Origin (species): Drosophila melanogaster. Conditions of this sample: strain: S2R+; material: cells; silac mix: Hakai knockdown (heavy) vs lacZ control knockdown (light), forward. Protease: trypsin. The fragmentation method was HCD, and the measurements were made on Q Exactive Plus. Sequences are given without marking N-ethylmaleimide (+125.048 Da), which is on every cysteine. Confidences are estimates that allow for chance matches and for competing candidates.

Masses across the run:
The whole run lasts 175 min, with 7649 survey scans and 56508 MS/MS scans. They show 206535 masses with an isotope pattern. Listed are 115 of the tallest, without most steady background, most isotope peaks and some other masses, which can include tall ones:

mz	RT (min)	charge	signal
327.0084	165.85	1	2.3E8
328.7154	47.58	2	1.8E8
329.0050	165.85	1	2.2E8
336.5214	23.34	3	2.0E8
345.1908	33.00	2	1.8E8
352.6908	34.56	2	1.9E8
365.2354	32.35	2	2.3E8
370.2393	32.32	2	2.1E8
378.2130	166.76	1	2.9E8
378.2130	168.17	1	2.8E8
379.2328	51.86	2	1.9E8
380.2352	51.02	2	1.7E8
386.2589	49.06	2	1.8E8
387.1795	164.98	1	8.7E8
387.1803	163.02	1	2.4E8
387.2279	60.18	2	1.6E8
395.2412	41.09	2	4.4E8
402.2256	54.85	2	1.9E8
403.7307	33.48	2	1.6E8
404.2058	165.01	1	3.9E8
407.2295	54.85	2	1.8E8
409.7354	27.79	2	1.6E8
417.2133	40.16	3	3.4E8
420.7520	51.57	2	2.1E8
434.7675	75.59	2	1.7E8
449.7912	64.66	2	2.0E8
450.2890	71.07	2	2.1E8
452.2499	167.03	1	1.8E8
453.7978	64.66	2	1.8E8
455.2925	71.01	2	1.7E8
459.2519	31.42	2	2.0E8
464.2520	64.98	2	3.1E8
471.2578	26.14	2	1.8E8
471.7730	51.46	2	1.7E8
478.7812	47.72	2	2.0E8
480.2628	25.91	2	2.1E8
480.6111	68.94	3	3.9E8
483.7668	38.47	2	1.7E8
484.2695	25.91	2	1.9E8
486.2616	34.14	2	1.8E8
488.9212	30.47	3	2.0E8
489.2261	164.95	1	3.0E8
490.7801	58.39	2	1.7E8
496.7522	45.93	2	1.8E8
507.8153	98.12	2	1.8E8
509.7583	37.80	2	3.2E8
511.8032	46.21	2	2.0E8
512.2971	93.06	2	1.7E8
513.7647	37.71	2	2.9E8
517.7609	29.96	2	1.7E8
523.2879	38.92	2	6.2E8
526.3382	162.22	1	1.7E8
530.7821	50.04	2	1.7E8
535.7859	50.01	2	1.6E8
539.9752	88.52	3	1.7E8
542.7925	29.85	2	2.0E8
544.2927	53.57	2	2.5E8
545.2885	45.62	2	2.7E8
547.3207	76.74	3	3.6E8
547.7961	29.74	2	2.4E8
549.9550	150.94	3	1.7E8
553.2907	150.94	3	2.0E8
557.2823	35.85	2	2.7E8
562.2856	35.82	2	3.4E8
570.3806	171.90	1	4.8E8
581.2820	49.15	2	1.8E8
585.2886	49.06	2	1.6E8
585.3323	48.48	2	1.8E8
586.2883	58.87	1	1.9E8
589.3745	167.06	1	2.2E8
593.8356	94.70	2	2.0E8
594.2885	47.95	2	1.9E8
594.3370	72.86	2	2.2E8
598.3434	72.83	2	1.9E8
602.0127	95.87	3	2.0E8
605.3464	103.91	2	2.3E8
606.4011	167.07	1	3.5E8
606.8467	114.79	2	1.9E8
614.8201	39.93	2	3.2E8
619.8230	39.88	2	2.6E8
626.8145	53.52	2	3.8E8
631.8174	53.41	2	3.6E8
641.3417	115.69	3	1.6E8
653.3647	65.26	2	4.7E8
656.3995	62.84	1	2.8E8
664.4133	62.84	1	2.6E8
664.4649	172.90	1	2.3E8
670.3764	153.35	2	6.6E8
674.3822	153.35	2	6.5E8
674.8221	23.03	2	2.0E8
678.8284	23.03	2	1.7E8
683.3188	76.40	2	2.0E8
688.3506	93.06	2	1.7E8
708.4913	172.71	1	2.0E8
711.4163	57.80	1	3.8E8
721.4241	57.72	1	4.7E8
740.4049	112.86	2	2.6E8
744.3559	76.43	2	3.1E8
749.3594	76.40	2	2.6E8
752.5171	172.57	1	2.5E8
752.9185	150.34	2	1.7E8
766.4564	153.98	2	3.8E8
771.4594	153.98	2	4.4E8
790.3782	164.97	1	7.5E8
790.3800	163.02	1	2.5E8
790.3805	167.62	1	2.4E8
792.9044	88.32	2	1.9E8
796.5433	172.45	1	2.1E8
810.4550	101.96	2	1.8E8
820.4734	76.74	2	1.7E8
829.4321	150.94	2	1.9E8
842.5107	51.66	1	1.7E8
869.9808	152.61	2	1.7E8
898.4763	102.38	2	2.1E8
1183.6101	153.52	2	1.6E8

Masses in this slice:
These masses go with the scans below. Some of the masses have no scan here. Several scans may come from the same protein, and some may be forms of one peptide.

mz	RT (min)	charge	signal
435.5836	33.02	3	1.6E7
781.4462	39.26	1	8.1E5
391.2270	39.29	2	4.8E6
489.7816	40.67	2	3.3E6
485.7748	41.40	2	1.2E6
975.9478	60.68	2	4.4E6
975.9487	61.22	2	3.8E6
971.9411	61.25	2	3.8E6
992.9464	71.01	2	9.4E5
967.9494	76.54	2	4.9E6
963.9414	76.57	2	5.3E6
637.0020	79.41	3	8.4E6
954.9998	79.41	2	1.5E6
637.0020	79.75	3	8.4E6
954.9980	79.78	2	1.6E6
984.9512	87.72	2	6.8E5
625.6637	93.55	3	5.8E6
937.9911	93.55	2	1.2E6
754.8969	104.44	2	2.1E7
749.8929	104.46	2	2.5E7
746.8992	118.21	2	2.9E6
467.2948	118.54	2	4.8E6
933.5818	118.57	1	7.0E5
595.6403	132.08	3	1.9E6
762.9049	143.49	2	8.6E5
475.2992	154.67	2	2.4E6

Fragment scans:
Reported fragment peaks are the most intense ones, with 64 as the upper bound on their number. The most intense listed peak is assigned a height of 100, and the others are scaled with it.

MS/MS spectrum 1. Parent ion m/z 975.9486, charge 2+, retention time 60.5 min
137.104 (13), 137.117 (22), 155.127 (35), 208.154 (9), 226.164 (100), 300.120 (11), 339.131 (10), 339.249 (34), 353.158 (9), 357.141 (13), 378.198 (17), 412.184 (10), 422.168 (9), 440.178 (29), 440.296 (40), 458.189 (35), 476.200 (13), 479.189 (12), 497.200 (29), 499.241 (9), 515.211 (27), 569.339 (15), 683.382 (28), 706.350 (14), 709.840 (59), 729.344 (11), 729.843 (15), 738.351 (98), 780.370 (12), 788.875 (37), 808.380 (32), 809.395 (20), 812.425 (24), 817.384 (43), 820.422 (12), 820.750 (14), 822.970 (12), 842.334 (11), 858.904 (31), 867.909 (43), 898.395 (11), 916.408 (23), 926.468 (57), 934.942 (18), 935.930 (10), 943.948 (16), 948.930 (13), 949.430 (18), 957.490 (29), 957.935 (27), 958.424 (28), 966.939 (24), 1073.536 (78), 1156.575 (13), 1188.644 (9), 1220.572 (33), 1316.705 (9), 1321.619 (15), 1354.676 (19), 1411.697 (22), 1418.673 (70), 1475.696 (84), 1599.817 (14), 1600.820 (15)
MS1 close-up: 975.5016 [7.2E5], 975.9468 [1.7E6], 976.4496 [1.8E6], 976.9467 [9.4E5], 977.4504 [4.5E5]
Best match: ESTGTGPTM(ox)FNENETIAK(+8) (confident, 99%)
Fragment assignments: 226.164: y2, 738.351: y13(2+), 1475.696: y13, 1073.536: y9, 1418.673: y12, 709.840: y12(2+), 926.468: y8, 817.384: y15(2+), 867.909: y16(2+), 440.296: y4, 788.875: y14(2+), 155.127: y1, 458.189: b5-H2O, 339.249: y3, 1220.572: y10, 808.380: y15-H2O(2+), 858.904: y16-H2O(2+), 683.382: y6, 515.211: b6-H2O, 812.425: y7, 966.939: p-H2O(2+), 1411.697: y13-CH4SO, 137.117: y1-H2O, 1354.676: y12-CH4SO, 943.948: p-CH4SO(2+), 729.843: y13-NH3(2+), 1321.619: y11, 569.339: y5, 706.350: y13-CH4SO(2+), 357.141: b4-H2O, 1156.575: y10-CH4SO, 476.200: b5, 729.344: y13-H2O(2+), 300.120: b3-H2O, 208.154: y2-H2O

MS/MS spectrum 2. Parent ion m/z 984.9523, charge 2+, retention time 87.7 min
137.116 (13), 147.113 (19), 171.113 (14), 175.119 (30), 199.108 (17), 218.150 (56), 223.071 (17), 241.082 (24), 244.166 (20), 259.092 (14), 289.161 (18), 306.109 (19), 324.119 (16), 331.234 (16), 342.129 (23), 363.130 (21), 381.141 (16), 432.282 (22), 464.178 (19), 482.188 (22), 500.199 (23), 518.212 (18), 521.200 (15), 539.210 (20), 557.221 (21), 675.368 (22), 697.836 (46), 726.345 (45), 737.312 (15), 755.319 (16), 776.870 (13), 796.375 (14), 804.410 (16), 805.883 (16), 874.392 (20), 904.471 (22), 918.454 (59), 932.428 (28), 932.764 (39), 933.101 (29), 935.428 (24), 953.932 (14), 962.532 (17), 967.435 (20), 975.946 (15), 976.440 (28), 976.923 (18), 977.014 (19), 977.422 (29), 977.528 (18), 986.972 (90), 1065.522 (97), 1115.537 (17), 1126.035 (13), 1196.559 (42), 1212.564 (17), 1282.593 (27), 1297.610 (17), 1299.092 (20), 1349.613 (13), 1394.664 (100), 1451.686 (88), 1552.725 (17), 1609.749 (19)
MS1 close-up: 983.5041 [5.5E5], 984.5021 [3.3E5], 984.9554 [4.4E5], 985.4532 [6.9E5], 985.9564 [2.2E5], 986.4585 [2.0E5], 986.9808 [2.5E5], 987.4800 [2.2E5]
Best match: (ac)-ESTGTGPTMFNENETIAK (possible, 60%); or something else (possible, 40%)
Fragment assignments: 1394.664: y12, 1065.522: y9, 1451.686: y13, 918.454: y8, 218.150: y2, 697.836: y12(2+), 726.345: y13(2+), 1196.559: y10, 976.440: p-NH3(2+), 241.082: b2-H2O, 500.199: b5-H2O, 342.129: b3-H2O, 432.282: y4, 675.368: y6, 557.221: b6-H2O, 1609.749: y15, 147.113: y1, 518.212: b5, 199.108: int PT, 1552.725: y14, 1297.610: y11, 755.319: b8-H2O, 804.410: y7, 331.234: y3, 975.946: p-H2O(2+), 259.092: b2, 796.375: y15-H2O(2+), 171.113: int PT-CO, 776.870: y14(2+)

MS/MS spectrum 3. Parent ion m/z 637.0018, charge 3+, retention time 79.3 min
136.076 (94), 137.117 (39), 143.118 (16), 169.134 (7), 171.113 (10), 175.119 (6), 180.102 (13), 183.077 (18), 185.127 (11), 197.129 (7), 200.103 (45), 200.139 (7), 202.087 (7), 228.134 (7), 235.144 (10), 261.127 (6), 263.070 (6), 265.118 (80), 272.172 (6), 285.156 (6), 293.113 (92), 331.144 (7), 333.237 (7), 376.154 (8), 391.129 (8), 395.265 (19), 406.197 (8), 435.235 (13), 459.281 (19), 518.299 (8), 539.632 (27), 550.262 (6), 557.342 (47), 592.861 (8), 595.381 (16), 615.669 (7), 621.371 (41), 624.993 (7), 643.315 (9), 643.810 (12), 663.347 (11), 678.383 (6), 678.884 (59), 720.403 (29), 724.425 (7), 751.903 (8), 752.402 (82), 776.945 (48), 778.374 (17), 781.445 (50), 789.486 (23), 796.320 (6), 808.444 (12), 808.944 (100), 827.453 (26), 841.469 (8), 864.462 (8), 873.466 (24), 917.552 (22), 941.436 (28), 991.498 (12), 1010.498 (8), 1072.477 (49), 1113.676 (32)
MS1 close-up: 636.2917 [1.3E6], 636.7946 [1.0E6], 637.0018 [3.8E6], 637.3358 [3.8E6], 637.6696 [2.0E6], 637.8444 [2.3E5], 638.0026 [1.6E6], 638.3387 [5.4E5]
Best match: YEIM(ox)DGAPVK(+8)GESIPIR(+10) (confident, 99%)
Fragment assignments: 808.944: y15(2+), 136.076: immonium Y, 293.113: b2, 752.402: y14(2+), 265.118: a2, 678.884: y13(2+), 781.445: y7, 776.945: y15-CH4SO(2+), 557.342: y10(2+), 621.371: y12(2+), 1113.676: y10, 720.403: y14-CH4SO(2+), 539.632: y15(3+), 873.466: y16(2+), 917.552: y8, 395.265: y3, 459.281: y8(2+), 595.381: y5, 185.127: y1, 864.462: y16-H2O(2+), 406.197: b3, 391.129: int M(ox)DGA, 376.154: int IM(ox)D, 841.469: y16-CH4SO(2+), 592.861: y11(2+), 615.669: p-CH4SO(3+), 197.129: int PV, 169.134: int PV-CO, 333.237: int PVK(+8), 724.425: y6, 261.127: int IM(ox), 263.070: int M(ox)D, 796.320: b7

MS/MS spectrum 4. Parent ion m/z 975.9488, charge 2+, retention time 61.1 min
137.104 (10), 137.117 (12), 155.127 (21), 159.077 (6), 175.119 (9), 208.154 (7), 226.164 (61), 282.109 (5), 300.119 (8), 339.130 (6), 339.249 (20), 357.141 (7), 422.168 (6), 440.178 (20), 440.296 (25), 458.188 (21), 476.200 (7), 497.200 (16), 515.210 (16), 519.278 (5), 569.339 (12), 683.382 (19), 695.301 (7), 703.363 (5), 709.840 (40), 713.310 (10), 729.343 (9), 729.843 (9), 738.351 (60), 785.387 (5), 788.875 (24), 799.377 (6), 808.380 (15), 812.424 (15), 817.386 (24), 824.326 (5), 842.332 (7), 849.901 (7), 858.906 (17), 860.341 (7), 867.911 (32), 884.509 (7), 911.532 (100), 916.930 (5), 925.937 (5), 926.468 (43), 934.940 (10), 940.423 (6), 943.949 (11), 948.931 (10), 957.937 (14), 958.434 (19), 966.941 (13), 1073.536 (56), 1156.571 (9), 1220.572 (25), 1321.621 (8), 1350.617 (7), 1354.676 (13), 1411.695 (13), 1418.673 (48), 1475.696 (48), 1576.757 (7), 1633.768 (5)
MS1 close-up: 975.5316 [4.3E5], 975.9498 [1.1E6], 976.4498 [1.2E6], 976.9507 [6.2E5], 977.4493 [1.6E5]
Same precursor as scan 1. The peaks in common include scan 1's y11, y12, y12(2+), y13, y13(2+), y14(2+), y15(2+) and y16(2+).
Best match: ESTGTGPTM(ox)FNENETIAK(+8) (confident, 99%)
Fragment assignments: 226.164: y2, 738.351: y13(2+), 1073.536: y9, 1475.696: y13, 1418.673: y12, 926.468: y8, 709.840: y12(2+), 867.911: y16(2+), 440.296: y4, 1220.572: y10, 817.386: y15(2+), 788.875: y14(2+), 458.188: b5-H2O, 155.127: y1, 339.249: y3, 683.382: y6, 858.906: y16-H2O(2+), 515.210: b6-H2O, 812.424: y7, 808.380: y15-H2O(2+), 1354.676: y12-CH4SO, 966.941: p-H2O(2+), 1411.695: y13-CH4SO, 137.117: y1-H2O, 569.339: y5, 943.949: p-CH4SO(2+), 713.310: b8-H2O, 729.843: y13-NH3(2+), 729.343: y13-H2O(2+), 1156.571: y10-CH4SO, 300.119: b3-H2O, 1321.621: y11, 208.154: y2-H2O, 357.141: b4-H2O, 476.200: b5, 860.341: b9-H2O, 159.077: int TG, 785.387: y15-CH4SO(2+), 1633.768: y15

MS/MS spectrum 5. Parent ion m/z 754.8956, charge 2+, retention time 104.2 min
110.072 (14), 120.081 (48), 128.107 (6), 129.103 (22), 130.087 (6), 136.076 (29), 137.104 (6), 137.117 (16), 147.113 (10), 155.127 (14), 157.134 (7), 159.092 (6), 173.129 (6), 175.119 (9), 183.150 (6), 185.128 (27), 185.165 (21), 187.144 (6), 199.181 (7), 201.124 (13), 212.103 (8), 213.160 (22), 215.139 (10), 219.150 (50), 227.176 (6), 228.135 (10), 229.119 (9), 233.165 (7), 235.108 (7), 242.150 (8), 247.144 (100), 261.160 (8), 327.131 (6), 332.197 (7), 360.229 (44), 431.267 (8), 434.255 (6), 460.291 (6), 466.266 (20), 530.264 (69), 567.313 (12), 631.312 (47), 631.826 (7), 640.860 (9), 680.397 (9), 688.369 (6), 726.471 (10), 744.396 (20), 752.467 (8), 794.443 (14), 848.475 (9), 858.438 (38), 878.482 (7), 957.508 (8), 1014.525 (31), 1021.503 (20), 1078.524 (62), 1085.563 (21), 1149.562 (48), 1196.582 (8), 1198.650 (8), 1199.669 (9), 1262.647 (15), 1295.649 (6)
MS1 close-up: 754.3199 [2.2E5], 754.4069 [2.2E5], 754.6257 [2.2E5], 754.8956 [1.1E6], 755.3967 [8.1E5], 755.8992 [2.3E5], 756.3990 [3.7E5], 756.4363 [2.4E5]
Best match: VFLAGYNLTPTM(ox)R(+10) (confident, 99%)
Fragment assignments: 247.144: b2, 530.264: y4, 1078.524: y9, 219.150: a2, 120.081: immonium F, 1149.562: y10, 631.312: y5, 360.229: b3, 858.438: y7, 1014.525: y9-CH4SO, 136.076: immonium Y, 185.128: y1, 1085.563: y10-CH4SO, 1021.503: y8, 466.266: y4-CH4SO, 744.396: y6, 1262.647: y11, 794.443: y7-CH4SO, 567.313: y5-CH4SO, 215.139: int LT, 228.135: int NL, 680.397: y6-CH4SO, 242.150: int LAG, 261.160: int FL, 431.267: b4, 1198.650: y11-CH4SO, 957.508: y8-CH4SO, 233.165: int FL-CO, 332.197: int FLA, 878.482: b8, 631.826: y11(2+), 187.144: int LT-CO

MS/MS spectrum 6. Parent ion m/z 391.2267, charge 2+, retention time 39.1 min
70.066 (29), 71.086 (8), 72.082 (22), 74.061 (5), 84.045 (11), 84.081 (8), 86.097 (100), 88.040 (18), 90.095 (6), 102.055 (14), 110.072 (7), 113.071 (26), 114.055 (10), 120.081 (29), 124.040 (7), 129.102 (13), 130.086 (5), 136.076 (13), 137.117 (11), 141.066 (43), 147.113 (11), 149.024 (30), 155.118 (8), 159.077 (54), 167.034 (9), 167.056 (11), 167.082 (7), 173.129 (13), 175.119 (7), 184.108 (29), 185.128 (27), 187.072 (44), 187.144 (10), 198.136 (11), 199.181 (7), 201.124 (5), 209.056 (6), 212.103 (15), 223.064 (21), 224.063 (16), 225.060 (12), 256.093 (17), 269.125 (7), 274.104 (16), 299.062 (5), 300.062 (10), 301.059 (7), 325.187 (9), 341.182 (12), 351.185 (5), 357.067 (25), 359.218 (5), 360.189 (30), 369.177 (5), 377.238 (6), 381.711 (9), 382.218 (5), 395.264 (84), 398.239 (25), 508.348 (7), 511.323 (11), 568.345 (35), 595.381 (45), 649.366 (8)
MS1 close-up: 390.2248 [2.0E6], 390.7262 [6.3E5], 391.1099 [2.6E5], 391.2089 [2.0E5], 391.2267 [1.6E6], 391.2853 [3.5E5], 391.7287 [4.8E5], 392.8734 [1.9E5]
Compared with scan 3, this peptide measures about 1127.54 Da lighter. Recurring here: scan 3's y1, y3 and y5.
Best match: GESIPIR(+10) (probable, 95%)
Fragment assignments: 86.097: immonium L/I, 395.264: y3, 159.077: a2, 595.381: y5, 187.072: b2, 70.066: immonium P, 185.128: y1, 256.093: b3-H2O, 274.104: b3, 102.055: immonium E, 84.045: immonium E-H2O, 508.348: y4, 382.218: p-H2O(2+), 369.177: b4-H2O

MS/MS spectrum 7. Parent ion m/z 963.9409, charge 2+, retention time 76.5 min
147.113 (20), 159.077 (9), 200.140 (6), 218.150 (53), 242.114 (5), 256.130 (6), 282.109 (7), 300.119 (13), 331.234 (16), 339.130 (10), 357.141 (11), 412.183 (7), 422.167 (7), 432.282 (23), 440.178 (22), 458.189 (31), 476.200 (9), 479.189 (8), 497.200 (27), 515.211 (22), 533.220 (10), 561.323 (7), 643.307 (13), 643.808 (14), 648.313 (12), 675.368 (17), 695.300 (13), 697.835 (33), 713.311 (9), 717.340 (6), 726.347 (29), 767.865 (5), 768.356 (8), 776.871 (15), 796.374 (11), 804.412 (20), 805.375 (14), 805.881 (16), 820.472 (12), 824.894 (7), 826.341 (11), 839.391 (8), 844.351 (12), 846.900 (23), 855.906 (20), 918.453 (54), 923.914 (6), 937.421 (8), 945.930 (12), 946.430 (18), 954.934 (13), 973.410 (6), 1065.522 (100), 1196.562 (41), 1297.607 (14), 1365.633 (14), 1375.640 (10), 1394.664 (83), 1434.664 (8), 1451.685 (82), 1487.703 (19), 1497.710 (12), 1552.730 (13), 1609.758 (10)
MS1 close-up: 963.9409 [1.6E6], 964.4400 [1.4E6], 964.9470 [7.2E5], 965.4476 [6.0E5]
Relative to scan 1, this peptide measures about 24.02 Da lighter. Shared peaks include that scan's b5. Moved by the same mass, divided by the ion's charge: scan 1's y10 to 1196.562, y11 to 1297.607, y12 to 1394.664, y12(2+) to 697.835, y13 to 1451.685.
Best match: ESTGTGPTMFNENETIAK (confident, 99%)
Fragment assignments: 1065.522: y9, 1394.664: y12, 1451.685: y13, 918.453: y8, 218.150: y2, 1196.562: y10, 697.835: y12(2+), 458.189: b5-H2O, 726.347: y13(2+), 432.282: y4, 846.900: y16-H2O(2+), 515.211: b6-H2O, 147.113: y1, 855.906: y16(2+), 804.412: y7, 675.368: y6, 331.234: y3, 805.881: y15(2+) 13C, 776.871: y14(2+), 1297.607: y11, 805.375: y15(2+), 954.934: p-H2O(2+), 300.119: b3-H2O, 1552.730: y14, 844.351: b9-H2O, 357.141: b4-H2O, 796.374: y15-H2O(2+), 1609.758: y15, 533.220: b6, 713.311: b8-H2O, 476.200: b5, 159.077: int TG, 1434.664: y13-NH3, 768.356: y14-NH3(2+), 561.323: y5, 256.130: int TGP, 200.140: y2-H2O, 717.340: y13-H2O(2+), 767.865: y14-H2O(2+)

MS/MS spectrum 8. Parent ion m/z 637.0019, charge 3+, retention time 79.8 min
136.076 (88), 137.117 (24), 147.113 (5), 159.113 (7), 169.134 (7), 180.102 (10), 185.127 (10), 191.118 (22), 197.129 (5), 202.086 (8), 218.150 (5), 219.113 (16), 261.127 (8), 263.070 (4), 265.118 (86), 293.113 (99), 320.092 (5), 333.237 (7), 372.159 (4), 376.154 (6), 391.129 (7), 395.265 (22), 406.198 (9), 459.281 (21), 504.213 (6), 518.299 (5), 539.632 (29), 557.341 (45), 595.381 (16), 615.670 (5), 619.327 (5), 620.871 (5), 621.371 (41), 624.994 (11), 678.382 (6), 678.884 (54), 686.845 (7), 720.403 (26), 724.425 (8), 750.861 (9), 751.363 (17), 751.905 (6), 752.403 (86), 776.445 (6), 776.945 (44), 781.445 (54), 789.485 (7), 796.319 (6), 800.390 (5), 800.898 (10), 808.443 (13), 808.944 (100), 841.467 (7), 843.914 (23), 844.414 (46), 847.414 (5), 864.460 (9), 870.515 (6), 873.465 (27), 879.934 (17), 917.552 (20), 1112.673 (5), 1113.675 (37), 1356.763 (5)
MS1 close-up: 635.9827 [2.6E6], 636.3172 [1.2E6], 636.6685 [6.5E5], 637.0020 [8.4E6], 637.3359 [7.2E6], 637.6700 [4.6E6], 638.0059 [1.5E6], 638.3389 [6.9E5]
Same precursor as scan 3 and at about the same time. The peaks in common include that scan's y10, y10(2+), y12(2+), y13(2+), y14(2+), y15(2+), y15(3+) and y16(2+).
Best match: YEIM(ox)DGAPVK(+8)GESIPIR(+10) (confident, 99%)
Fragment assignments: 808.944: y15(2+), 293.113: b2, 136.076: immonium Y, 752.403: y14(2+), 265.118: a2, 781.445: y7, 678.884: y13(2+), 557.341: y10(2+), 776.945: y15-CH4SO(2+), 621.371: y12(2+), 1113.675: y10, 539.632: y15(3+), 873.465: y16(2+), 720.403: y14-CH4SO(2+), 395.265: y3, 459.281: y8(2+), 917.552: y8, 595.381: y5, 185.127: y1, 406.198: b3, 864.460: y16-H2O(2+), 261.127: int IM(ox), 724.425: y6, 333.237: int PVK(+8), 841.467: y16-CH4SO(2+), 391.129: int M(ox)DGA, 169.134: int PV-CO, 796.319: b7, 376.154: int IM(ox)D, 1356.763: y13, 615.670: p-CH4SO(3+), 197.129: int PV, 320.092: int M(ox)DG, 263.070: int M(ox)D

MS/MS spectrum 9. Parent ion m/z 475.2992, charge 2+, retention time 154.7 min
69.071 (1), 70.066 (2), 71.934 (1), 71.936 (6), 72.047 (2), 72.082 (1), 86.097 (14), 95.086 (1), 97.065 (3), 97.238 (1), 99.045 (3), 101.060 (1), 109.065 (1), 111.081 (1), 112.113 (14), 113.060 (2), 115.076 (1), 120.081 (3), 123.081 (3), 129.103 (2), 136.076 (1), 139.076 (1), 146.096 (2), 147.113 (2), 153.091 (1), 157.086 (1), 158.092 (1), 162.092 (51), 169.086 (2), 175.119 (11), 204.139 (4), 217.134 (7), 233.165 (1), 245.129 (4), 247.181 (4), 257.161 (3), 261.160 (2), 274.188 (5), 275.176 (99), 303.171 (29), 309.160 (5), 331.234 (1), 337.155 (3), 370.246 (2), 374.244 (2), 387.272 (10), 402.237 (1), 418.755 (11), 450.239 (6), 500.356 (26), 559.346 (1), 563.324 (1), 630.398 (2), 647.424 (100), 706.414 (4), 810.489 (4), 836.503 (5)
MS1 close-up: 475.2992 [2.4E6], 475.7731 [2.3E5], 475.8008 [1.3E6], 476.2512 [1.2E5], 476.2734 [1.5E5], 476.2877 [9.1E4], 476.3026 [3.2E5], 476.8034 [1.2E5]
Best match: (+26)-IYFLLVR (possible, 60%); or something else (possible, 40%)
Fragment assignments: 647.424: y5, 275.176: a2, 303.171: b2, 500.356: y4, 86.097: immonium L/I, 112.113: a1, 175.119: y1, 387.272: y3, 450.239: b3, 274.188: y2, 810.489: y6, 120.081: immonium F, 257.161: y2-NH3, 370.246: y3-NH3, 261.160: int FL, 374.244: int FLL, 630.398: y5-NH3, 136.076: immonium Y, 563.324: b4, 72.082: immonium V, 233.165: int FL-CO, 158.092: y1-NH3

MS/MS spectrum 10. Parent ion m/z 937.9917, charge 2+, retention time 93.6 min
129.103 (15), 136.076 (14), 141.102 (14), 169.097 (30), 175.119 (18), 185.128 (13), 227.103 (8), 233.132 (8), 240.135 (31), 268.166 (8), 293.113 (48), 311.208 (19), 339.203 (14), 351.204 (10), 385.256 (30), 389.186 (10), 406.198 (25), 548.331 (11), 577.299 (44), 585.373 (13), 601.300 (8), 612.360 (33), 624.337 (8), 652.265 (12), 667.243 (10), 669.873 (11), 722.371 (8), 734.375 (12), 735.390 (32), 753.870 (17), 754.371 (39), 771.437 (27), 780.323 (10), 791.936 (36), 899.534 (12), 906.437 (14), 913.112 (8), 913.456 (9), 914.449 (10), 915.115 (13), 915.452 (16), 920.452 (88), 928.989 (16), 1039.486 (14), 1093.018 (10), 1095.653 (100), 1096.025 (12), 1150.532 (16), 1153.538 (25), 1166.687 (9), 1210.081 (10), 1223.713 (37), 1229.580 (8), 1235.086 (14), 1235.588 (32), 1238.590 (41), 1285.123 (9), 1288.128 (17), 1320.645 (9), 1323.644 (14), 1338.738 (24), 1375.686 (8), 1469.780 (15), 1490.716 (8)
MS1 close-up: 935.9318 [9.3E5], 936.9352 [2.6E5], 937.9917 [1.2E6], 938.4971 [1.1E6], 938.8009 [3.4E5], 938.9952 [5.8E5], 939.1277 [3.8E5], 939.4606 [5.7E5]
Compared with scan 3, the neutral mass is about 34.01 Da lighter. The peaks in common include scan 3's b2 and b3. Shifted by that mass, divided by the ion's charge: that scan's y14(2+) to 735.390, y15(2+) to 791.936.
Best match: YEIMDGAPVKGESIPIR (confident, 99%)
Fragment assignments: 1095.653: y10, 293.113: b2, 1223.713: y12, 791.936: y15(2+), 612.360: y12(2+), 735.390: y14(2+), 385.256: y3, 169.097: int AP, 771.437: y7, 406.198: b3, 1338.738: y13, 175.119: y1, 928.989: p-H2O(2+), 1469.780: y14, 141.102: int AP-CO, 136.076: immonium Y, 585.373: y5, 652.265: b5, 899.534: y8, 548.331: y10(2+), 669.873: y13(2+), 780.323: b7, 1166.687: y11, 268.166: int APV, 1490.716: b14

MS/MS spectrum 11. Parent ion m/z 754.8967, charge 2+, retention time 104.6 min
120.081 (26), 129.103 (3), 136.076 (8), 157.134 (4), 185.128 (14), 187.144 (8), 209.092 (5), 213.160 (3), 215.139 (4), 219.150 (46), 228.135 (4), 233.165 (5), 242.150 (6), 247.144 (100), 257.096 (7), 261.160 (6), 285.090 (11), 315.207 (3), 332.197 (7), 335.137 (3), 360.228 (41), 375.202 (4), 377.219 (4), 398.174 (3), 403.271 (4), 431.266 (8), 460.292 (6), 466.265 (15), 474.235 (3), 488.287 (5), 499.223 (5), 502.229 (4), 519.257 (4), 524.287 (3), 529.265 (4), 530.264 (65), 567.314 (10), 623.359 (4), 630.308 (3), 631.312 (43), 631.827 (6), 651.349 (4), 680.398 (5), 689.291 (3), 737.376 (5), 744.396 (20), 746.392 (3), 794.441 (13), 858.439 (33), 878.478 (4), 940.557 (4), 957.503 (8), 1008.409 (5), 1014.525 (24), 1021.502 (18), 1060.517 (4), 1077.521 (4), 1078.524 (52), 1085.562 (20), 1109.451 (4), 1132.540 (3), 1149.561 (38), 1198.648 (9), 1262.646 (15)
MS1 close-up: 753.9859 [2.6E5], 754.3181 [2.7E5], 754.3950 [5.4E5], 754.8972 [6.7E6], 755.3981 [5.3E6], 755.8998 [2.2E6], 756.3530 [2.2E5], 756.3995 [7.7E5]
Same precursor as scan 5 and at about the same time. Shared peaks include scan 5's y5, y6, y7, y8, y9, y10, y11 and y11(2+).
Best match: VFLAGYNLTPTM(ox)R(+10) (confident, 99%)
Fragment assignments: 247.144: b2, 530.264: y4, 1078.524: y9, 219.150: a2, 631.312: y5, 360.228: b3, 1149.561: y10, 858.439: y7, 120.081: immonium F, 1014.525: y9-CH4SO, 1085.562: y10-CH4SO, 744.396: y6, 1021.502: y8, 466.265: y4-CH4SO, 1262.646: y11, 185.128: y1, 794.441: y7-CH4SO, 567.314: y5-CH4SO, 1198.648: y11-CH4SO, 187.144: int LT-CO, 136.076: immonium Y, 957.503: y8-CH4SO, 431.266: b4, 332.197: int FLA, 460.292: a5, 261.160: int FL, 631.827: y11(2+), 242.150: int LAG, 488.287: b5, 680.398: y6-CH4SO, 233.165: int FL-CO, 623.359: a6, 651.349: b6, 403.271: a4, 878.478: b8, 228.135: int NL, 215.139: int LT, 1060.517: y9-H2O, 1132.540: y10-NH3, 335.137: int GYN

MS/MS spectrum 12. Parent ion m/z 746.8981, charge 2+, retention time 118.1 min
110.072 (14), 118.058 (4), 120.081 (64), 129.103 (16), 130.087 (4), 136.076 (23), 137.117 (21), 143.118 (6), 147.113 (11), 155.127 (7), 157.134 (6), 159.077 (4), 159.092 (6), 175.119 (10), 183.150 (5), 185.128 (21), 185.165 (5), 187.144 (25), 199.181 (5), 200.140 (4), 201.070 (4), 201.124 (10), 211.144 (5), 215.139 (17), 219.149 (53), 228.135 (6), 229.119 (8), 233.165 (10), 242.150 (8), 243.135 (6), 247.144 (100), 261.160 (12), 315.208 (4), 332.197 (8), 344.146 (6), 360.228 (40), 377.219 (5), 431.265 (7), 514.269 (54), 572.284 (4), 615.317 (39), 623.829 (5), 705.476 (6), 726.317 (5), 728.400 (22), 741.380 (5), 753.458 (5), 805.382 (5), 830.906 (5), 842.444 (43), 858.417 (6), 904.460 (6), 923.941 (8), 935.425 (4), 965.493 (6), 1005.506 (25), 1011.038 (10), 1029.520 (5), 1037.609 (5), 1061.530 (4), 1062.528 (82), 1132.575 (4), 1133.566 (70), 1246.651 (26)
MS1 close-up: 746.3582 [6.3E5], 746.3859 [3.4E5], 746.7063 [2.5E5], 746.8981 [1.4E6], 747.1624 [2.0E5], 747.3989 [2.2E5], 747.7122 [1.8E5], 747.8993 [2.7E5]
Relative to scan 5, this peptide measures about 15.99 Da lighter. Recurring here: scan 5's b2, b3, b4 and y1. Moved by the same mass: scan 5's y4 to 514.269, y5 to 615.317, y6 to 728.400, y7 to 842.444, y8 to 1005.506.
Best match: VFLAGYNLTPTMR(+10) (confident, 99%)
Fragment assignments: 247.144: b2, 1062.528: y9, 1133.566: y10, 120.081: immonium F, 514.269: y4, 219.149: a2, 842.444: y7, 360.228: b3, 615.317: y5, 1246.651: y11, 1005.506: y8, 187.144: int LT-CO, 136.076: immonium Y, 728.400: y6, 185.128: y1, 215.139: int LT, 261.160: int FL, 233.165: int FL-CO, 242.150: int LAG, 332.197: int FLA, 431.265: b4, 228.135: int NL, 623.829: y11(2+), 200.140: int NL-CO

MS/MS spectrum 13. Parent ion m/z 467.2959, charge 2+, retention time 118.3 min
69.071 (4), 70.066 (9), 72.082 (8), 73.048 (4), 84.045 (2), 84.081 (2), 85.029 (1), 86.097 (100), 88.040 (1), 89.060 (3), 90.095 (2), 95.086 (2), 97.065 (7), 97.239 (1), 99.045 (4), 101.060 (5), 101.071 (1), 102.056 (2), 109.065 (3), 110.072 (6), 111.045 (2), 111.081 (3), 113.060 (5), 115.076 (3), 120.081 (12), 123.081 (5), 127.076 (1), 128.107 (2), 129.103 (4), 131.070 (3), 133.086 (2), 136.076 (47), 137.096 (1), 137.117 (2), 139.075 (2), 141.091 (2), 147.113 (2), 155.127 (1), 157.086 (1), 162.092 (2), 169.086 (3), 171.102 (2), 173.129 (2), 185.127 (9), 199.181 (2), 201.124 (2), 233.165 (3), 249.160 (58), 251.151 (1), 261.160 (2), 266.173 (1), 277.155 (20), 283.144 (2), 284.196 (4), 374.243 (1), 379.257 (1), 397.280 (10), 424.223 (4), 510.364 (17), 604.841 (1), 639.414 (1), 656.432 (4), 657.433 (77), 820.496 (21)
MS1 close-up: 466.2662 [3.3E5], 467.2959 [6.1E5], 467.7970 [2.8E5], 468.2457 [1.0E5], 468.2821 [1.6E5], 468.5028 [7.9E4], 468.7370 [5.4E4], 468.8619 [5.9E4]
Best match: IYFLLVR(+10) (confident, 99%)
Fragment assignments: 86.097: immonium L/I, 657.433: y5, 249.160: a2, 136.076: immonium Y, 820.496: y6, 277.155: b2, 510.364: y4, 120.081: immonium F, 397.280: y3, 185.127: y1, 72.082: immonium V, 424.223: b3, 284.196: y2, 233.165: int FL-CO, 261.160: int FL, 374.243: int FLL

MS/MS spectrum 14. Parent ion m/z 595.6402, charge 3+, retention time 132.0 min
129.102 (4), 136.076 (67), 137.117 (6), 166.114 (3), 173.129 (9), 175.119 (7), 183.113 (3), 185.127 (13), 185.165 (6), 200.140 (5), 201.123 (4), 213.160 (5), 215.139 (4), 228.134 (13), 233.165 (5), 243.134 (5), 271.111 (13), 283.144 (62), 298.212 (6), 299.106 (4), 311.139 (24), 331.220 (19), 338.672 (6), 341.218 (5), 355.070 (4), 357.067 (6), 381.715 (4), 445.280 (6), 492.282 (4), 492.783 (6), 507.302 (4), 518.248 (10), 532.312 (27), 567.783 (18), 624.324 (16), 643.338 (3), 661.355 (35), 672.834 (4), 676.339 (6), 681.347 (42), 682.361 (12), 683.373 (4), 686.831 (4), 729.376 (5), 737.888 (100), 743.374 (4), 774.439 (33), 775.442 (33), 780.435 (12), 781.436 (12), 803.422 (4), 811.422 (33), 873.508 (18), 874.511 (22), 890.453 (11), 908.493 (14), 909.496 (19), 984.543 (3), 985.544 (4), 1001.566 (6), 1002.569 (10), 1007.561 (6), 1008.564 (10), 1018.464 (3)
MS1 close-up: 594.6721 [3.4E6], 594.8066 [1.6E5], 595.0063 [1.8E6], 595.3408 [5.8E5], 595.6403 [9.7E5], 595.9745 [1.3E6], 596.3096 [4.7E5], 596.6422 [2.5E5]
Best match: YFLNLVLMDTEDRR (confident, 99%)
Fragment assignments: 737.888: y12(2+), 136.076: immonium Y, 283.144: a2, 681.347: y11(2+), 811.422: y13(2+), 311.139: b2, 331.220: y2, 567.783: y9(2+), 624.324: y10(2+), 228.134: int LN, 518.248: y8(2+), 175.119: y1, 185.165: int LV-CO, 338.672: y5(2+), 676.339: y5, 200.140: int LN-CO, 341.218: int LNL, 729.376: y12-NH3(2+), 213.160: int LV, 672.834: y11-NH3(2+), 1018.464: y8-NH3, 166.114: y2(2+)

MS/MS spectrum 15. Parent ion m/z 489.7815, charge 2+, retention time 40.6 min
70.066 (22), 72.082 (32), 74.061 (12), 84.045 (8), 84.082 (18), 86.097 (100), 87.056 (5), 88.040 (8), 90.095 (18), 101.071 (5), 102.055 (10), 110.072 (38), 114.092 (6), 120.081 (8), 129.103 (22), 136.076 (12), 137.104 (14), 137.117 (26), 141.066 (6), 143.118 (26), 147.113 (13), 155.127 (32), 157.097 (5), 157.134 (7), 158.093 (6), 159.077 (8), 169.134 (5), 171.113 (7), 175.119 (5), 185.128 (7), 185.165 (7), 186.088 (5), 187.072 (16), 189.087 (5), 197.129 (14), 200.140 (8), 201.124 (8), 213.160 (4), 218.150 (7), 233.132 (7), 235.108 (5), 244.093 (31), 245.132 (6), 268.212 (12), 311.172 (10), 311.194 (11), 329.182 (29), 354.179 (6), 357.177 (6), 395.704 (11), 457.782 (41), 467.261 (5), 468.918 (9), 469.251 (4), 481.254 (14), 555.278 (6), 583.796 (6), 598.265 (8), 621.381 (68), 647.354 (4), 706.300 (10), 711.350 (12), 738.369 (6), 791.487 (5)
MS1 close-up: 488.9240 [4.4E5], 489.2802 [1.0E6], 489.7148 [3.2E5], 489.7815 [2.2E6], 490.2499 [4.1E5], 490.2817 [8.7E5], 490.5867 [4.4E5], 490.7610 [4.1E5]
Best match: HM(ox)EIAIIK(+8) (unlikely, 25%); or something else (likely, 75%)
Fragment assignments: 86.097: immonium L/I, 457.782: p-CH4SO(2+), 110.072: immonium H, 155.127: y1, 137.117: y1-H2O, 711.350: b6, 268.212: y2, 102.055: immonium E, 84.045: immonium E-H2O, 598.265: b5, 647.354: b6-CH4SO

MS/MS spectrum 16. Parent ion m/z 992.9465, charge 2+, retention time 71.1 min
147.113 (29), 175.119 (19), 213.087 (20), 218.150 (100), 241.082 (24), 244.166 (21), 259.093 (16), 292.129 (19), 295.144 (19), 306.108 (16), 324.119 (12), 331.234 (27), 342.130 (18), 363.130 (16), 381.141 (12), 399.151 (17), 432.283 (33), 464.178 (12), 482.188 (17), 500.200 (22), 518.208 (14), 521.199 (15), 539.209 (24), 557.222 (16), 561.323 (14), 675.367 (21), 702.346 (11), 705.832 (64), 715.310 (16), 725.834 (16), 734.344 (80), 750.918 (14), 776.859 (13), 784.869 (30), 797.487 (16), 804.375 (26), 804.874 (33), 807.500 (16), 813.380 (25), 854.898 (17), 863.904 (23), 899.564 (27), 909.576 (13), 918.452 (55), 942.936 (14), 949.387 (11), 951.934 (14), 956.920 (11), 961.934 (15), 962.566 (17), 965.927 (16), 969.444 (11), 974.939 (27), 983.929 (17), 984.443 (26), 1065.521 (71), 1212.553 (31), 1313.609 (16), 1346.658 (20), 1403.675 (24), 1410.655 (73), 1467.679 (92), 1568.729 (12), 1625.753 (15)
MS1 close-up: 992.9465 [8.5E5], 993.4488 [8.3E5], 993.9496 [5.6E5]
Against scan 7, the neutral mass is about 58.01 Da heavier. The peaks in common include that scan's y1, y2, y3, y4, y5, y6, y8 and y9.
Best match: (ac)-ESTGTGPTM(ox)FNENETIAK (likely, 65%); or something else (unlikely, 35%)
Fragment assignments: 218.150: y2, 1467.679: y13, 734.344: y13(2+), 1410.655: y12, 1065.521: y9, 705.832: y12(2+), 918.452: y8, 432.283: y4, 804.874: y15-H2O(2+) 13C, 1212.553: y10, 784.869: y14(2+), 147.113: y1, 331.234: y3, 804.375: y15-H2O(2+), 813.380: y15(2+), 1403.675: y13-CH4SO, 241.082: b2-H2O, 863.904: y16(2+), 500.200: b5-H2O, 675.367: y6, 1346.658: y12-CH4SO, 342.130: b3-H2O, 854.898: y16-H2O(2+), 399.151: b4-H2O, 1313.609: y11, 557.222: b6-H2O, 259.093: b2, 725.834: y13-NH3(2+), 1625.753: y15, 518.208: b5, 561.323: y5, 1568.729: y14, 702.346: y13-CH4SO(2+)

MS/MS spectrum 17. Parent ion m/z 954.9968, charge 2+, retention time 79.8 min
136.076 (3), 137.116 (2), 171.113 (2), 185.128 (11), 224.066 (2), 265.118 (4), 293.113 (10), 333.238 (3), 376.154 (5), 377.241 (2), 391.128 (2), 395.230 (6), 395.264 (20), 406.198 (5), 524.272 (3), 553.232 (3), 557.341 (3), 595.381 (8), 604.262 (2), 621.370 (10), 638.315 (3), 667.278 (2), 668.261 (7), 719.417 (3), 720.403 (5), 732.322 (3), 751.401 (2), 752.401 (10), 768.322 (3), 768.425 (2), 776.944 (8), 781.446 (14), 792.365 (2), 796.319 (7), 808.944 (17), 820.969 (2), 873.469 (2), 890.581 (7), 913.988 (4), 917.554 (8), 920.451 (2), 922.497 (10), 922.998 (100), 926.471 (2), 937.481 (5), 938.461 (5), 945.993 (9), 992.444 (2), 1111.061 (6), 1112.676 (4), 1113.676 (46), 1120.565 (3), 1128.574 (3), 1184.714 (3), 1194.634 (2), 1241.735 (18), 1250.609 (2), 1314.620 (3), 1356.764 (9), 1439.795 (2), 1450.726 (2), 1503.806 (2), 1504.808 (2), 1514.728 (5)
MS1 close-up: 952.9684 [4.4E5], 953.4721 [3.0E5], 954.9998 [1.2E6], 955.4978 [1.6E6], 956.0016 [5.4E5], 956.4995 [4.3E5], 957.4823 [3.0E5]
Same neutral mass as scan 3, in a different charge state. Shared peaks include that scan's y7, y8, y10, y10(2+), y12(2+), y14(2+), y15(2+) and y16(2+).
Best match: YEIM(ox)DGAPVK(+8)GESIPIR(+10) (confident, 99%)
Fragment assignments: 922.998: p-CH4SO(2+), 1113.676: y10, 395.264: y3, 1241.735: y12, 808.944: y15(2+), 781.446: y7, 185.128: y1, 293.113: b2, 621.370: y12(2+), 752.401: y14(2+), 1356.764: y13, 945.993: p-H2O(2+), 917.554: y8, 595.381: y5, 776.944: y15-CH4SO(2+), 668.261: b5, 796.319: b7, 376.154: int IM(ox)D, 720.403: y14-CH4SO(2+), 1514.728: b14, 406.198: b3, 265.118: a2, 553.232: b4, 557.341: y10(2+), 732.322: b7-CH4SO, 768.322: a7, 1314.620: b12, 1184.714: y11, 333.238: int PVK(+8), 136.076: immonium Y, 1504.808: y14 13C, 1503.806: y14, 873.469: y16(2+), 1439.795: y14-CH4SO, 604.262: b5-CH4SO, 992.444: b9, 1250.609: b12-CH4SO, 1450.726: b14-CH4SO, 391.128: int M(ox)DGA

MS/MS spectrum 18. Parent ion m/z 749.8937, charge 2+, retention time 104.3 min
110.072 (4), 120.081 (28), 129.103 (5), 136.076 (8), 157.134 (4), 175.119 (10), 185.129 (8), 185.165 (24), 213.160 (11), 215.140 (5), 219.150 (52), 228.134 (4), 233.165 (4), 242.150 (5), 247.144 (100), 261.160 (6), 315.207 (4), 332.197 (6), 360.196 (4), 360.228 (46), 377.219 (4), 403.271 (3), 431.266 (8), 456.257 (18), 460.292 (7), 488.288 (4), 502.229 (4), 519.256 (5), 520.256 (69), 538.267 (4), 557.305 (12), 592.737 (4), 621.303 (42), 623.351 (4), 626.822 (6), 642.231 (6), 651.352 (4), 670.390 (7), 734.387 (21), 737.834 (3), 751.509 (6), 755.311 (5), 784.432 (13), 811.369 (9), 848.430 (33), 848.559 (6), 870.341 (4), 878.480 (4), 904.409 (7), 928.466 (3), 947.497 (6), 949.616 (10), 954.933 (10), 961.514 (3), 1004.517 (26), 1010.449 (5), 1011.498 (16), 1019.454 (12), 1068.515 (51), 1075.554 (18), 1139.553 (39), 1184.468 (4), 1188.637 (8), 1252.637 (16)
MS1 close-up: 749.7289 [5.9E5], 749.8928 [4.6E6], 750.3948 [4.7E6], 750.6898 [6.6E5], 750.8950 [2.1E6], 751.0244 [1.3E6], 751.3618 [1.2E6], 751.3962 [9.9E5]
Relative to scan 5, this peptide measures about 10.00 Da lighter. Recurring here: that scan's b2, b3, b4 and b8. Shifted by that mass: scan 5's y1 to 175.119, y4 to 520.256, y5 to 621.303, y6 to 734.387, y7 to 848.430.
Best match: VFLAGYNLTPTM(ox)R (confident, 99%)
Fragment assignments: 247.144: b2, 520.256: y4, 219.150: a2, 1068.515: y9, 360.228: b3, 621.303: y5, 1139.553: y10, 848.430: y7, 120.081: immonium F, 1004.517: y9-CH4SO, 734.387: y6, 1075.554: y10-CH4SO, 456.257: y4-CH4SO, 1252.637: y11, 1011.498: y8, 784.432: y7-CH4SO, 557.305: y5-CH4SO, 175.119: y1, 185.129: int LA, 1188.637: y11-CH4SO, 136.076: immonium Y, 431.266: b4, 670.390: y6-CH4SO, 460.292: a5, 947.497: y8-CH4SO, 261.160: int FL, 626.822: y11(2+), 332.197: int FLA, 242.150: int LAG, 215.140: int LT, 233.165: int FL-CO, 651.352: b6, 157.134: int LA-CO, 228.134: int NL, 488.288: b5, 878.480: b8, 403.271: a4, 961.514: b9-H2O

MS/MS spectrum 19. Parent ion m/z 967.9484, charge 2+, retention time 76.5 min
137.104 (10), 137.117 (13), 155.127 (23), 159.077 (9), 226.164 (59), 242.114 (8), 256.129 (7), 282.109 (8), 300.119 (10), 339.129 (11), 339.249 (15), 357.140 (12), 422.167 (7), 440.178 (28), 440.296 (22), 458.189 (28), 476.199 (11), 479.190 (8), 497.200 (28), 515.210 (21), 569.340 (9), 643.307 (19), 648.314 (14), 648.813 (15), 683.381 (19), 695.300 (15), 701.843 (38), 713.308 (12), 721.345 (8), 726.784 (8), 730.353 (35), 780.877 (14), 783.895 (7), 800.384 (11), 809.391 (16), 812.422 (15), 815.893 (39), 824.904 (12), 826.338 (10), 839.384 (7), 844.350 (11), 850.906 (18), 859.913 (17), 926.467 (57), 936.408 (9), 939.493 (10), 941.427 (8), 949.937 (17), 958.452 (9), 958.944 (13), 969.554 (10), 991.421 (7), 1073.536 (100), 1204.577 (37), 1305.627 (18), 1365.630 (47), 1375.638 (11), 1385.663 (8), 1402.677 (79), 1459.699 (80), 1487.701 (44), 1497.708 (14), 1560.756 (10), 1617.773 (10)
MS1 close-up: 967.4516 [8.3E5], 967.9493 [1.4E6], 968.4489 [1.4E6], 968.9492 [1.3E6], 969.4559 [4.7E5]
Against scan 7, this peptide measures about 8.01 Da heavier. The peaks in common include scan 7's b5. Shifted by that mass: that scan's y1 to 155.127, y2 to 226.164, y3 to 339.249, y4 to 440.296, y5 to 569.340.
Best match: ESTGTGPTMFNENETIAK(+8) (confident, 99%)
Fragment assignments: 1073.536: y9, 1459.699: y13, 1402.677: y12, 226.164: y2, 926.467: y8, 701.843: y12(2+), 1204.577: y10, 730.353: y13(2+), 458.189: b5-H2O, 155.127: y1, 440.296: y4, 515.210: b6-H2O, 683.381: y6, 850.906: y16-H2O(2+), 1305.627: y11, 859.913: y16(2+), 809.391: y15(2+), 812.422: y7, 339.249: y3, 780.877: y14(2+), 958.944: p-H2O(2+), 137.117: y1-H2O, 713.308: b8-H2O, 357.140: b4-H2O, 476.199: b5, 800.384: y15-H2O(2+), 844.350: b9-H2O, 1560.756: y14, 1617.773: y15, 300.119: b3-H2O, 159.077: int TG, 569.340: y5, 721.345: y13-H2O(2+), 1385.663: y12-NH3, 256.129: int TGP, 991.421: b10-H2O

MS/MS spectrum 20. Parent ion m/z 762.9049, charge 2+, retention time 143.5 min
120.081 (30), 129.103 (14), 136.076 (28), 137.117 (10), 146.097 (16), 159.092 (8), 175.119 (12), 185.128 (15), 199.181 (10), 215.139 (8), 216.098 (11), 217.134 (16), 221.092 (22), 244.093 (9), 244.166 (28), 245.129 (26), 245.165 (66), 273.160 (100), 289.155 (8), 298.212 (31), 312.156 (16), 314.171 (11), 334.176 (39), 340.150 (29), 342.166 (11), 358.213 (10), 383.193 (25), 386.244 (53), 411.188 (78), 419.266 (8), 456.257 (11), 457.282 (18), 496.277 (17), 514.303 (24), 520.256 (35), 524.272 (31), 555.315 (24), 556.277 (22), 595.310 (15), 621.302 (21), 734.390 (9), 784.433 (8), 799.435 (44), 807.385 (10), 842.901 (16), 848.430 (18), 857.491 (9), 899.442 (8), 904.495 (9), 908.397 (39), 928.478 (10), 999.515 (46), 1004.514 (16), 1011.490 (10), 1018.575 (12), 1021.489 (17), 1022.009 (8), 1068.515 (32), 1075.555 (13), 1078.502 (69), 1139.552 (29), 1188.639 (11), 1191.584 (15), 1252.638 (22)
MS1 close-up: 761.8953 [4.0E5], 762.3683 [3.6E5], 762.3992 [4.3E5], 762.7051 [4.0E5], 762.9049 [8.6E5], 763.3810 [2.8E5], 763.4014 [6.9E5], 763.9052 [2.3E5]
Relative to scan 18, the neutral mass is about 26.02 Da heavier. Recurring here: that scan's y4, y5, y6, y7, y8, y9, y10 and y11. Shifted by that mass: that scan's b2 to 273.160, b3 to 386.244, b4 to 457.282, b5 to 514.303, b8 to 904.495.
Best match: (+26)-VFLAGYNLTPTM(ox)R (probable, 85%); or something else (unlikely, 15%)
Fragment assignments: 273.160: b2, 245.165: a2, 386.244: b3, 520.256: y4, 1068.515: y9, 120.081: immonium F, 1139.552: y10, 136.076: immonium Y, 514.303: b5, 1252.638: y11, 621.302: y5, 848.430: y7, 457.282: b4, 1004.514: y9-CH4SO, 1075.555: y10-CH4SO, 175.119: y1, 456.257: y4-CH4SO, 1188.639: y11-CH4SO, 1011.490: y8, 734.390: y6, 904.495: b8, 784.433: y7-CH4SO

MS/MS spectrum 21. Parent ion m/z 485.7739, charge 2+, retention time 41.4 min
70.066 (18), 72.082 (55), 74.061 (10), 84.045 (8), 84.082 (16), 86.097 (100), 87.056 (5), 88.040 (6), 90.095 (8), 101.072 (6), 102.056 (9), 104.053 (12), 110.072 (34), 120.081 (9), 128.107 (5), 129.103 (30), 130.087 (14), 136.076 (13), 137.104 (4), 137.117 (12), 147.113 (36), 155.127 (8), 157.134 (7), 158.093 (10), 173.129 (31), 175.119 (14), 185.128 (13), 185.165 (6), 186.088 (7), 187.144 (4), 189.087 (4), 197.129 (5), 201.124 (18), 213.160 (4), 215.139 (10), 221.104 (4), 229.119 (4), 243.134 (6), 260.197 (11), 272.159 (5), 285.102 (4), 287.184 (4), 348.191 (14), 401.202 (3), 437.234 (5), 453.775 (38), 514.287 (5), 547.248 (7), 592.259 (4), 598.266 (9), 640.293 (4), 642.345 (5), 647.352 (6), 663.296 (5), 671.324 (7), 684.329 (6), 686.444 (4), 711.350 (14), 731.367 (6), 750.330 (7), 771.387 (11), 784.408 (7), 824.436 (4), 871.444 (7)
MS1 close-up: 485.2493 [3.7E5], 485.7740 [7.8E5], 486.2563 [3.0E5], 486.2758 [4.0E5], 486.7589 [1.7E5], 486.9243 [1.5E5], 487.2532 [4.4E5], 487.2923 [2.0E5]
Best match: HM(ox)EIAIIK (confident, 98%)
Fragment assignments: 86.097: immonium L/I, 453.775: p-CH4SO(2+), 147.113: y1, 110.072: immonium H, 129.103: y1-H2O, 84.082: immonium K-NH3, 711.350: b6, 130.087: y1-NH3, 104.053: immonium M, 260.197: y2, 102.056: immonium E, 598.266: b5, 84.045: immonium E-H2O, 647.352: b6-CH4SO, 285.102: b2, 824.436: b7, 221.104: b2-CH4SO, 686.444: y6

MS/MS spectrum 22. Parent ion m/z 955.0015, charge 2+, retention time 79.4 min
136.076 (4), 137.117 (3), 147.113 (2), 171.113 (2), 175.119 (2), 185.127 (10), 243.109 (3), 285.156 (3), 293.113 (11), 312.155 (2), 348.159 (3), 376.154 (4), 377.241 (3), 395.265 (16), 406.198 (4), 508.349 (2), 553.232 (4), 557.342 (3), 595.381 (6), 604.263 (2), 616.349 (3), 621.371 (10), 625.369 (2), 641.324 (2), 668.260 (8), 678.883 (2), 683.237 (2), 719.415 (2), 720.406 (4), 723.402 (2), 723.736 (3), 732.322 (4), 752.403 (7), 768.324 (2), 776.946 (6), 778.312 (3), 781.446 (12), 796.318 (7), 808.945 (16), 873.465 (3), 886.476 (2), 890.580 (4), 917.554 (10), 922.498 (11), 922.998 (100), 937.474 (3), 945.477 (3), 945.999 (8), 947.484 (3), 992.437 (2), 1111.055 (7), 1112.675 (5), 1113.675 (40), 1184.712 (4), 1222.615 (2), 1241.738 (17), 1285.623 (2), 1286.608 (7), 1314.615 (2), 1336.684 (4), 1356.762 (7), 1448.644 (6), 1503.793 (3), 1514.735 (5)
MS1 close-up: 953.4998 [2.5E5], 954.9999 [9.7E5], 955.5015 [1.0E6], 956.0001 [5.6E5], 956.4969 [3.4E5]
Same neutral mass as scan 8, in a different charge state and at about the same time. Recurring here: that scan's y10, y10(2+), y12(2+), y13, y13(2+), y14(2+), y15(2+) and y16(2+).
Best match: YEIM(ox)DGAPVK(+8)GESIPIR(+10) (confident, 99%)
Fragment assignments: 922.998: p-CH4SO(2+), 1113.675: y10, 1241.738: y12, 395.265: y3, 808.945: y15(2+), 781.446: y7, 293.113: b2, 185.127: y1, 621.371: y12(2+), 917.554: y8, 668.260: b5, 945.999: p-H2O(2+), 796.318: b7, 1356.762: y13, 752.403: y14(2+), 776.946: y15-CH4SO(2+), 595.381: y5, 1514.735: b14, 1184.712: y11, 376.154: int IM(ox)D, 406.198: b3, 136.076: immonium Y, 720.406: y14-CH4SO(2+), 553.232: b4, 732.322: b7-CH4SO, 557.342: y10(2+), 873.465: y16(2+), 1503.793: y14, 778.312: b7-H2O, 678.883: y13(2+), 508.349: y4, 768.324: a7, 1314.615: b12, 604.263: b5-CH4SO, 992.437: b9

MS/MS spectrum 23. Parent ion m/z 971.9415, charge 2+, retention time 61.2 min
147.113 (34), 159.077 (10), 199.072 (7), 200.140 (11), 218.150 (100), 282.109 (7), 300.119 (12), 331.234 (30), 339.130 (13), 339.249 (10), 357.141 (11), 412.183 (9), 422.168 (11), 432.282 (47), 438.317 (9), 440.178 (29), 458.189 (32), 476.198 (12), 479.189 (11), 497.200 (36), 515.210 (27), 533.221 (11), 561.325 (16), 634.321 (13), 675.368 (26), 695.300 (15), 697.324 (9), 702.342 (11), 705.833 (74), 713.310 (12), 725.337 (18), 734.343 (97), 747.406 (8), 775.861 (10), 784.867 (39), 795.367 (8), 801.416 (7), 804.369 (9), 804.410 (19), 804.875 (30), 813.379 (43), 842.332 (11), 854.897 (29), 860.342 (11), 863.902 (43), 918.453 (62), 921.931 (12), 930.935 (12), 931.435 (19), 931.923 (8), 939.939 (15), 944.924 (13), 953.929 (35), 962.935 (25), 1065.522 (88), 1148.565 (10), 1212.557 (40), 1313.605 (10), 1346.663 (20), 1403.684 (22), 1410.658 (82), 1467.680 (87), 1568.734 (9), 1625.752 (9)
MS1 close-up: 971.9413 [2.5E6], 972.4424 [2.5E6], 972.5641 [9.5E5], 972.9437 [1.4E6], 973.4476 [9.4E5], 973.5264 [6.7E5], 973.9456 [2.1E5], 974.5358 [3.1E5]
Compared with scan 1, the neutral mass is about 8.01 Da lighter. Recurring here: scan 1's b5. Moved by the same mass: that scan's y1 to 147.113, y2 to 218.150, y3 to 331.234, y4 to 432.282, y5 to 561.325.
Best match: ESTGTGPTM(ox)FNENETIAK (confident, 99%)
Fragment assignments: 218.150: y2, 734.343: y13(2+), 1065.522: y9, 1467.680: y13, 1410.658: y12, 705.833: y12(2+), 918.453: y8, 432.282: y4, 863.902: y16(2+), 813.379: y15(2+), 1212.557: y10, 784.867: y14(2+), 147.113: y1, 458.189: b5-H2O, 331.234: y3, 854.897: y16-H2O(2+), 515.210: b6-H2O, 675.368: y6, 962.935: p-H2O(2+), 1403.684: y13-CH4SO, 1346.663: y12-CH4SO, 804.410: y7, 725.337: y13-H2O(2+), 561.325: y5, 939.939: p-CH4SO(2+), 476.198: b5, 713.310: b8-H2O, 300.119: b3-H2O, 357.141: b4-H2O, 533.221: b6, 860.342: b9-H2O, 200.140: y2-H2O, 702.342: y13-CH4SO(2+), 775.861: y14-H2O(2+), 1313.605: y11, 159.077: int TG, 1148.565: y10-CH4SO, 1625.752: y15, 1568.734: y14, 804.369: y15-H2O(2+), 697.324: y12-NH3(2+), 199.072: b2-H2O

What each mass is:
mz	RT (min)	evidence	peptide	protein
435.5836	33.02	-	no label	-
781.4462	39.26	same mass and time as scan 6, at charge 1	GESIPIR(+10)	Vps26
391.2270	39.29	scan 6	GESIPIR(+10)	Vps26
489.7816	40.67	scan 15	HM(ox)EIAIIK(+8) (only a guess)	Vps26, if the peptide is right
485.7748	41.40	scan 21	HM(ox)EIAIIK	Vps26
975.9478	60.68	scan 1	ESTGTGPTM(ox)FNENETIAK(+8)	Vps26
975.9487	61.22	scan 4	ESTGTGPTM(ox)FNENETIAK(+8)	Vps26
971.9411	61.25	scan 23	ESTGTGPTM(ox)FNENETIAK	Vps26
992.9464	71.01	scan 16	(ac)-ESTGTGPTM(ox)FNENETIAK (uncertain)	Vps26, if the peptide is right
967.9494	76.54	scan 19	ESTGTGPTMFNENETIAK(+8)	Vps26
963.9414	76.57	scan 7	ESTGTGPTMFNENETIAK	Vps26
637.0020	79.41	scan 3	YEIM(ox)DGAPVK(+8)GESIPIR(+10)	Vps26
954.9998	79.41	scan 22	YEIM(ox)DGAPVK(+8)GESIPIR(+10)	Vps26
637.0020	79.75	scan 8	YEIM(ox)DGAPVK(+8)GESIPIR(+10)	Vps26
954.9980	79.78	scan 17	YEIM(ox)DGAPVK(+8)GESIPIR(+10)	Vps26
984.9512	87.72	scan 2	(ac)-ESTGTGPTMFNENETIAK (uncertain)	Vps26, if the peptide is right
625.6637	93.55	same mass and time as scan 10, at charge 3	YEIMDGAPVKGESIPIR	Vps26
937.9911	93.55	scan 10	YEIMDGAPVKGESIPIR	Vps26
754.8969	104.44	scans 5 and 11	VFLAGYNLTPTM(ox)R(+10)	Vps26
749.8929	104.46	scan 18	VFLAGYNLTPTM(ox)R	Vps26
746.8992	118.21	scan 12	VFLAGYNLTPTMR(+10)	Vps26
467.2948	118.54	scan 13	IYFLLVR(+10)	Vps26
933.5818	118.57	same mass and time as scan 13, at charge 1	IYFLLVR(+10)	Vps26
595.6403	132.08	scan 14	YFLNLVLMDTEDRR	Vps26
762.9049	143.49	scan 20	(+26)-VFLAGYNLTPTM(ox)R	Vps26
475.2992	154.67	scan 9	(+26)-IYFLLVR (uncertain)	Vps26, if the peptide is right

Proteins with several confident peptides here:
- Scans 1, 3, 4, 5, 6, 7, 8, 10, 11, 12, 13, 14, 17, 18, 19, 20, 21, 22 and 23: 7 peptides of Vacuolar protein sorting-associated protein 26 (Vps26, Q9W552). These scans cover residues 192-198, 203-210, 212-259 and 269-282 of its 478 residues. Scans 2, 9, 15 and 16 may belong here too.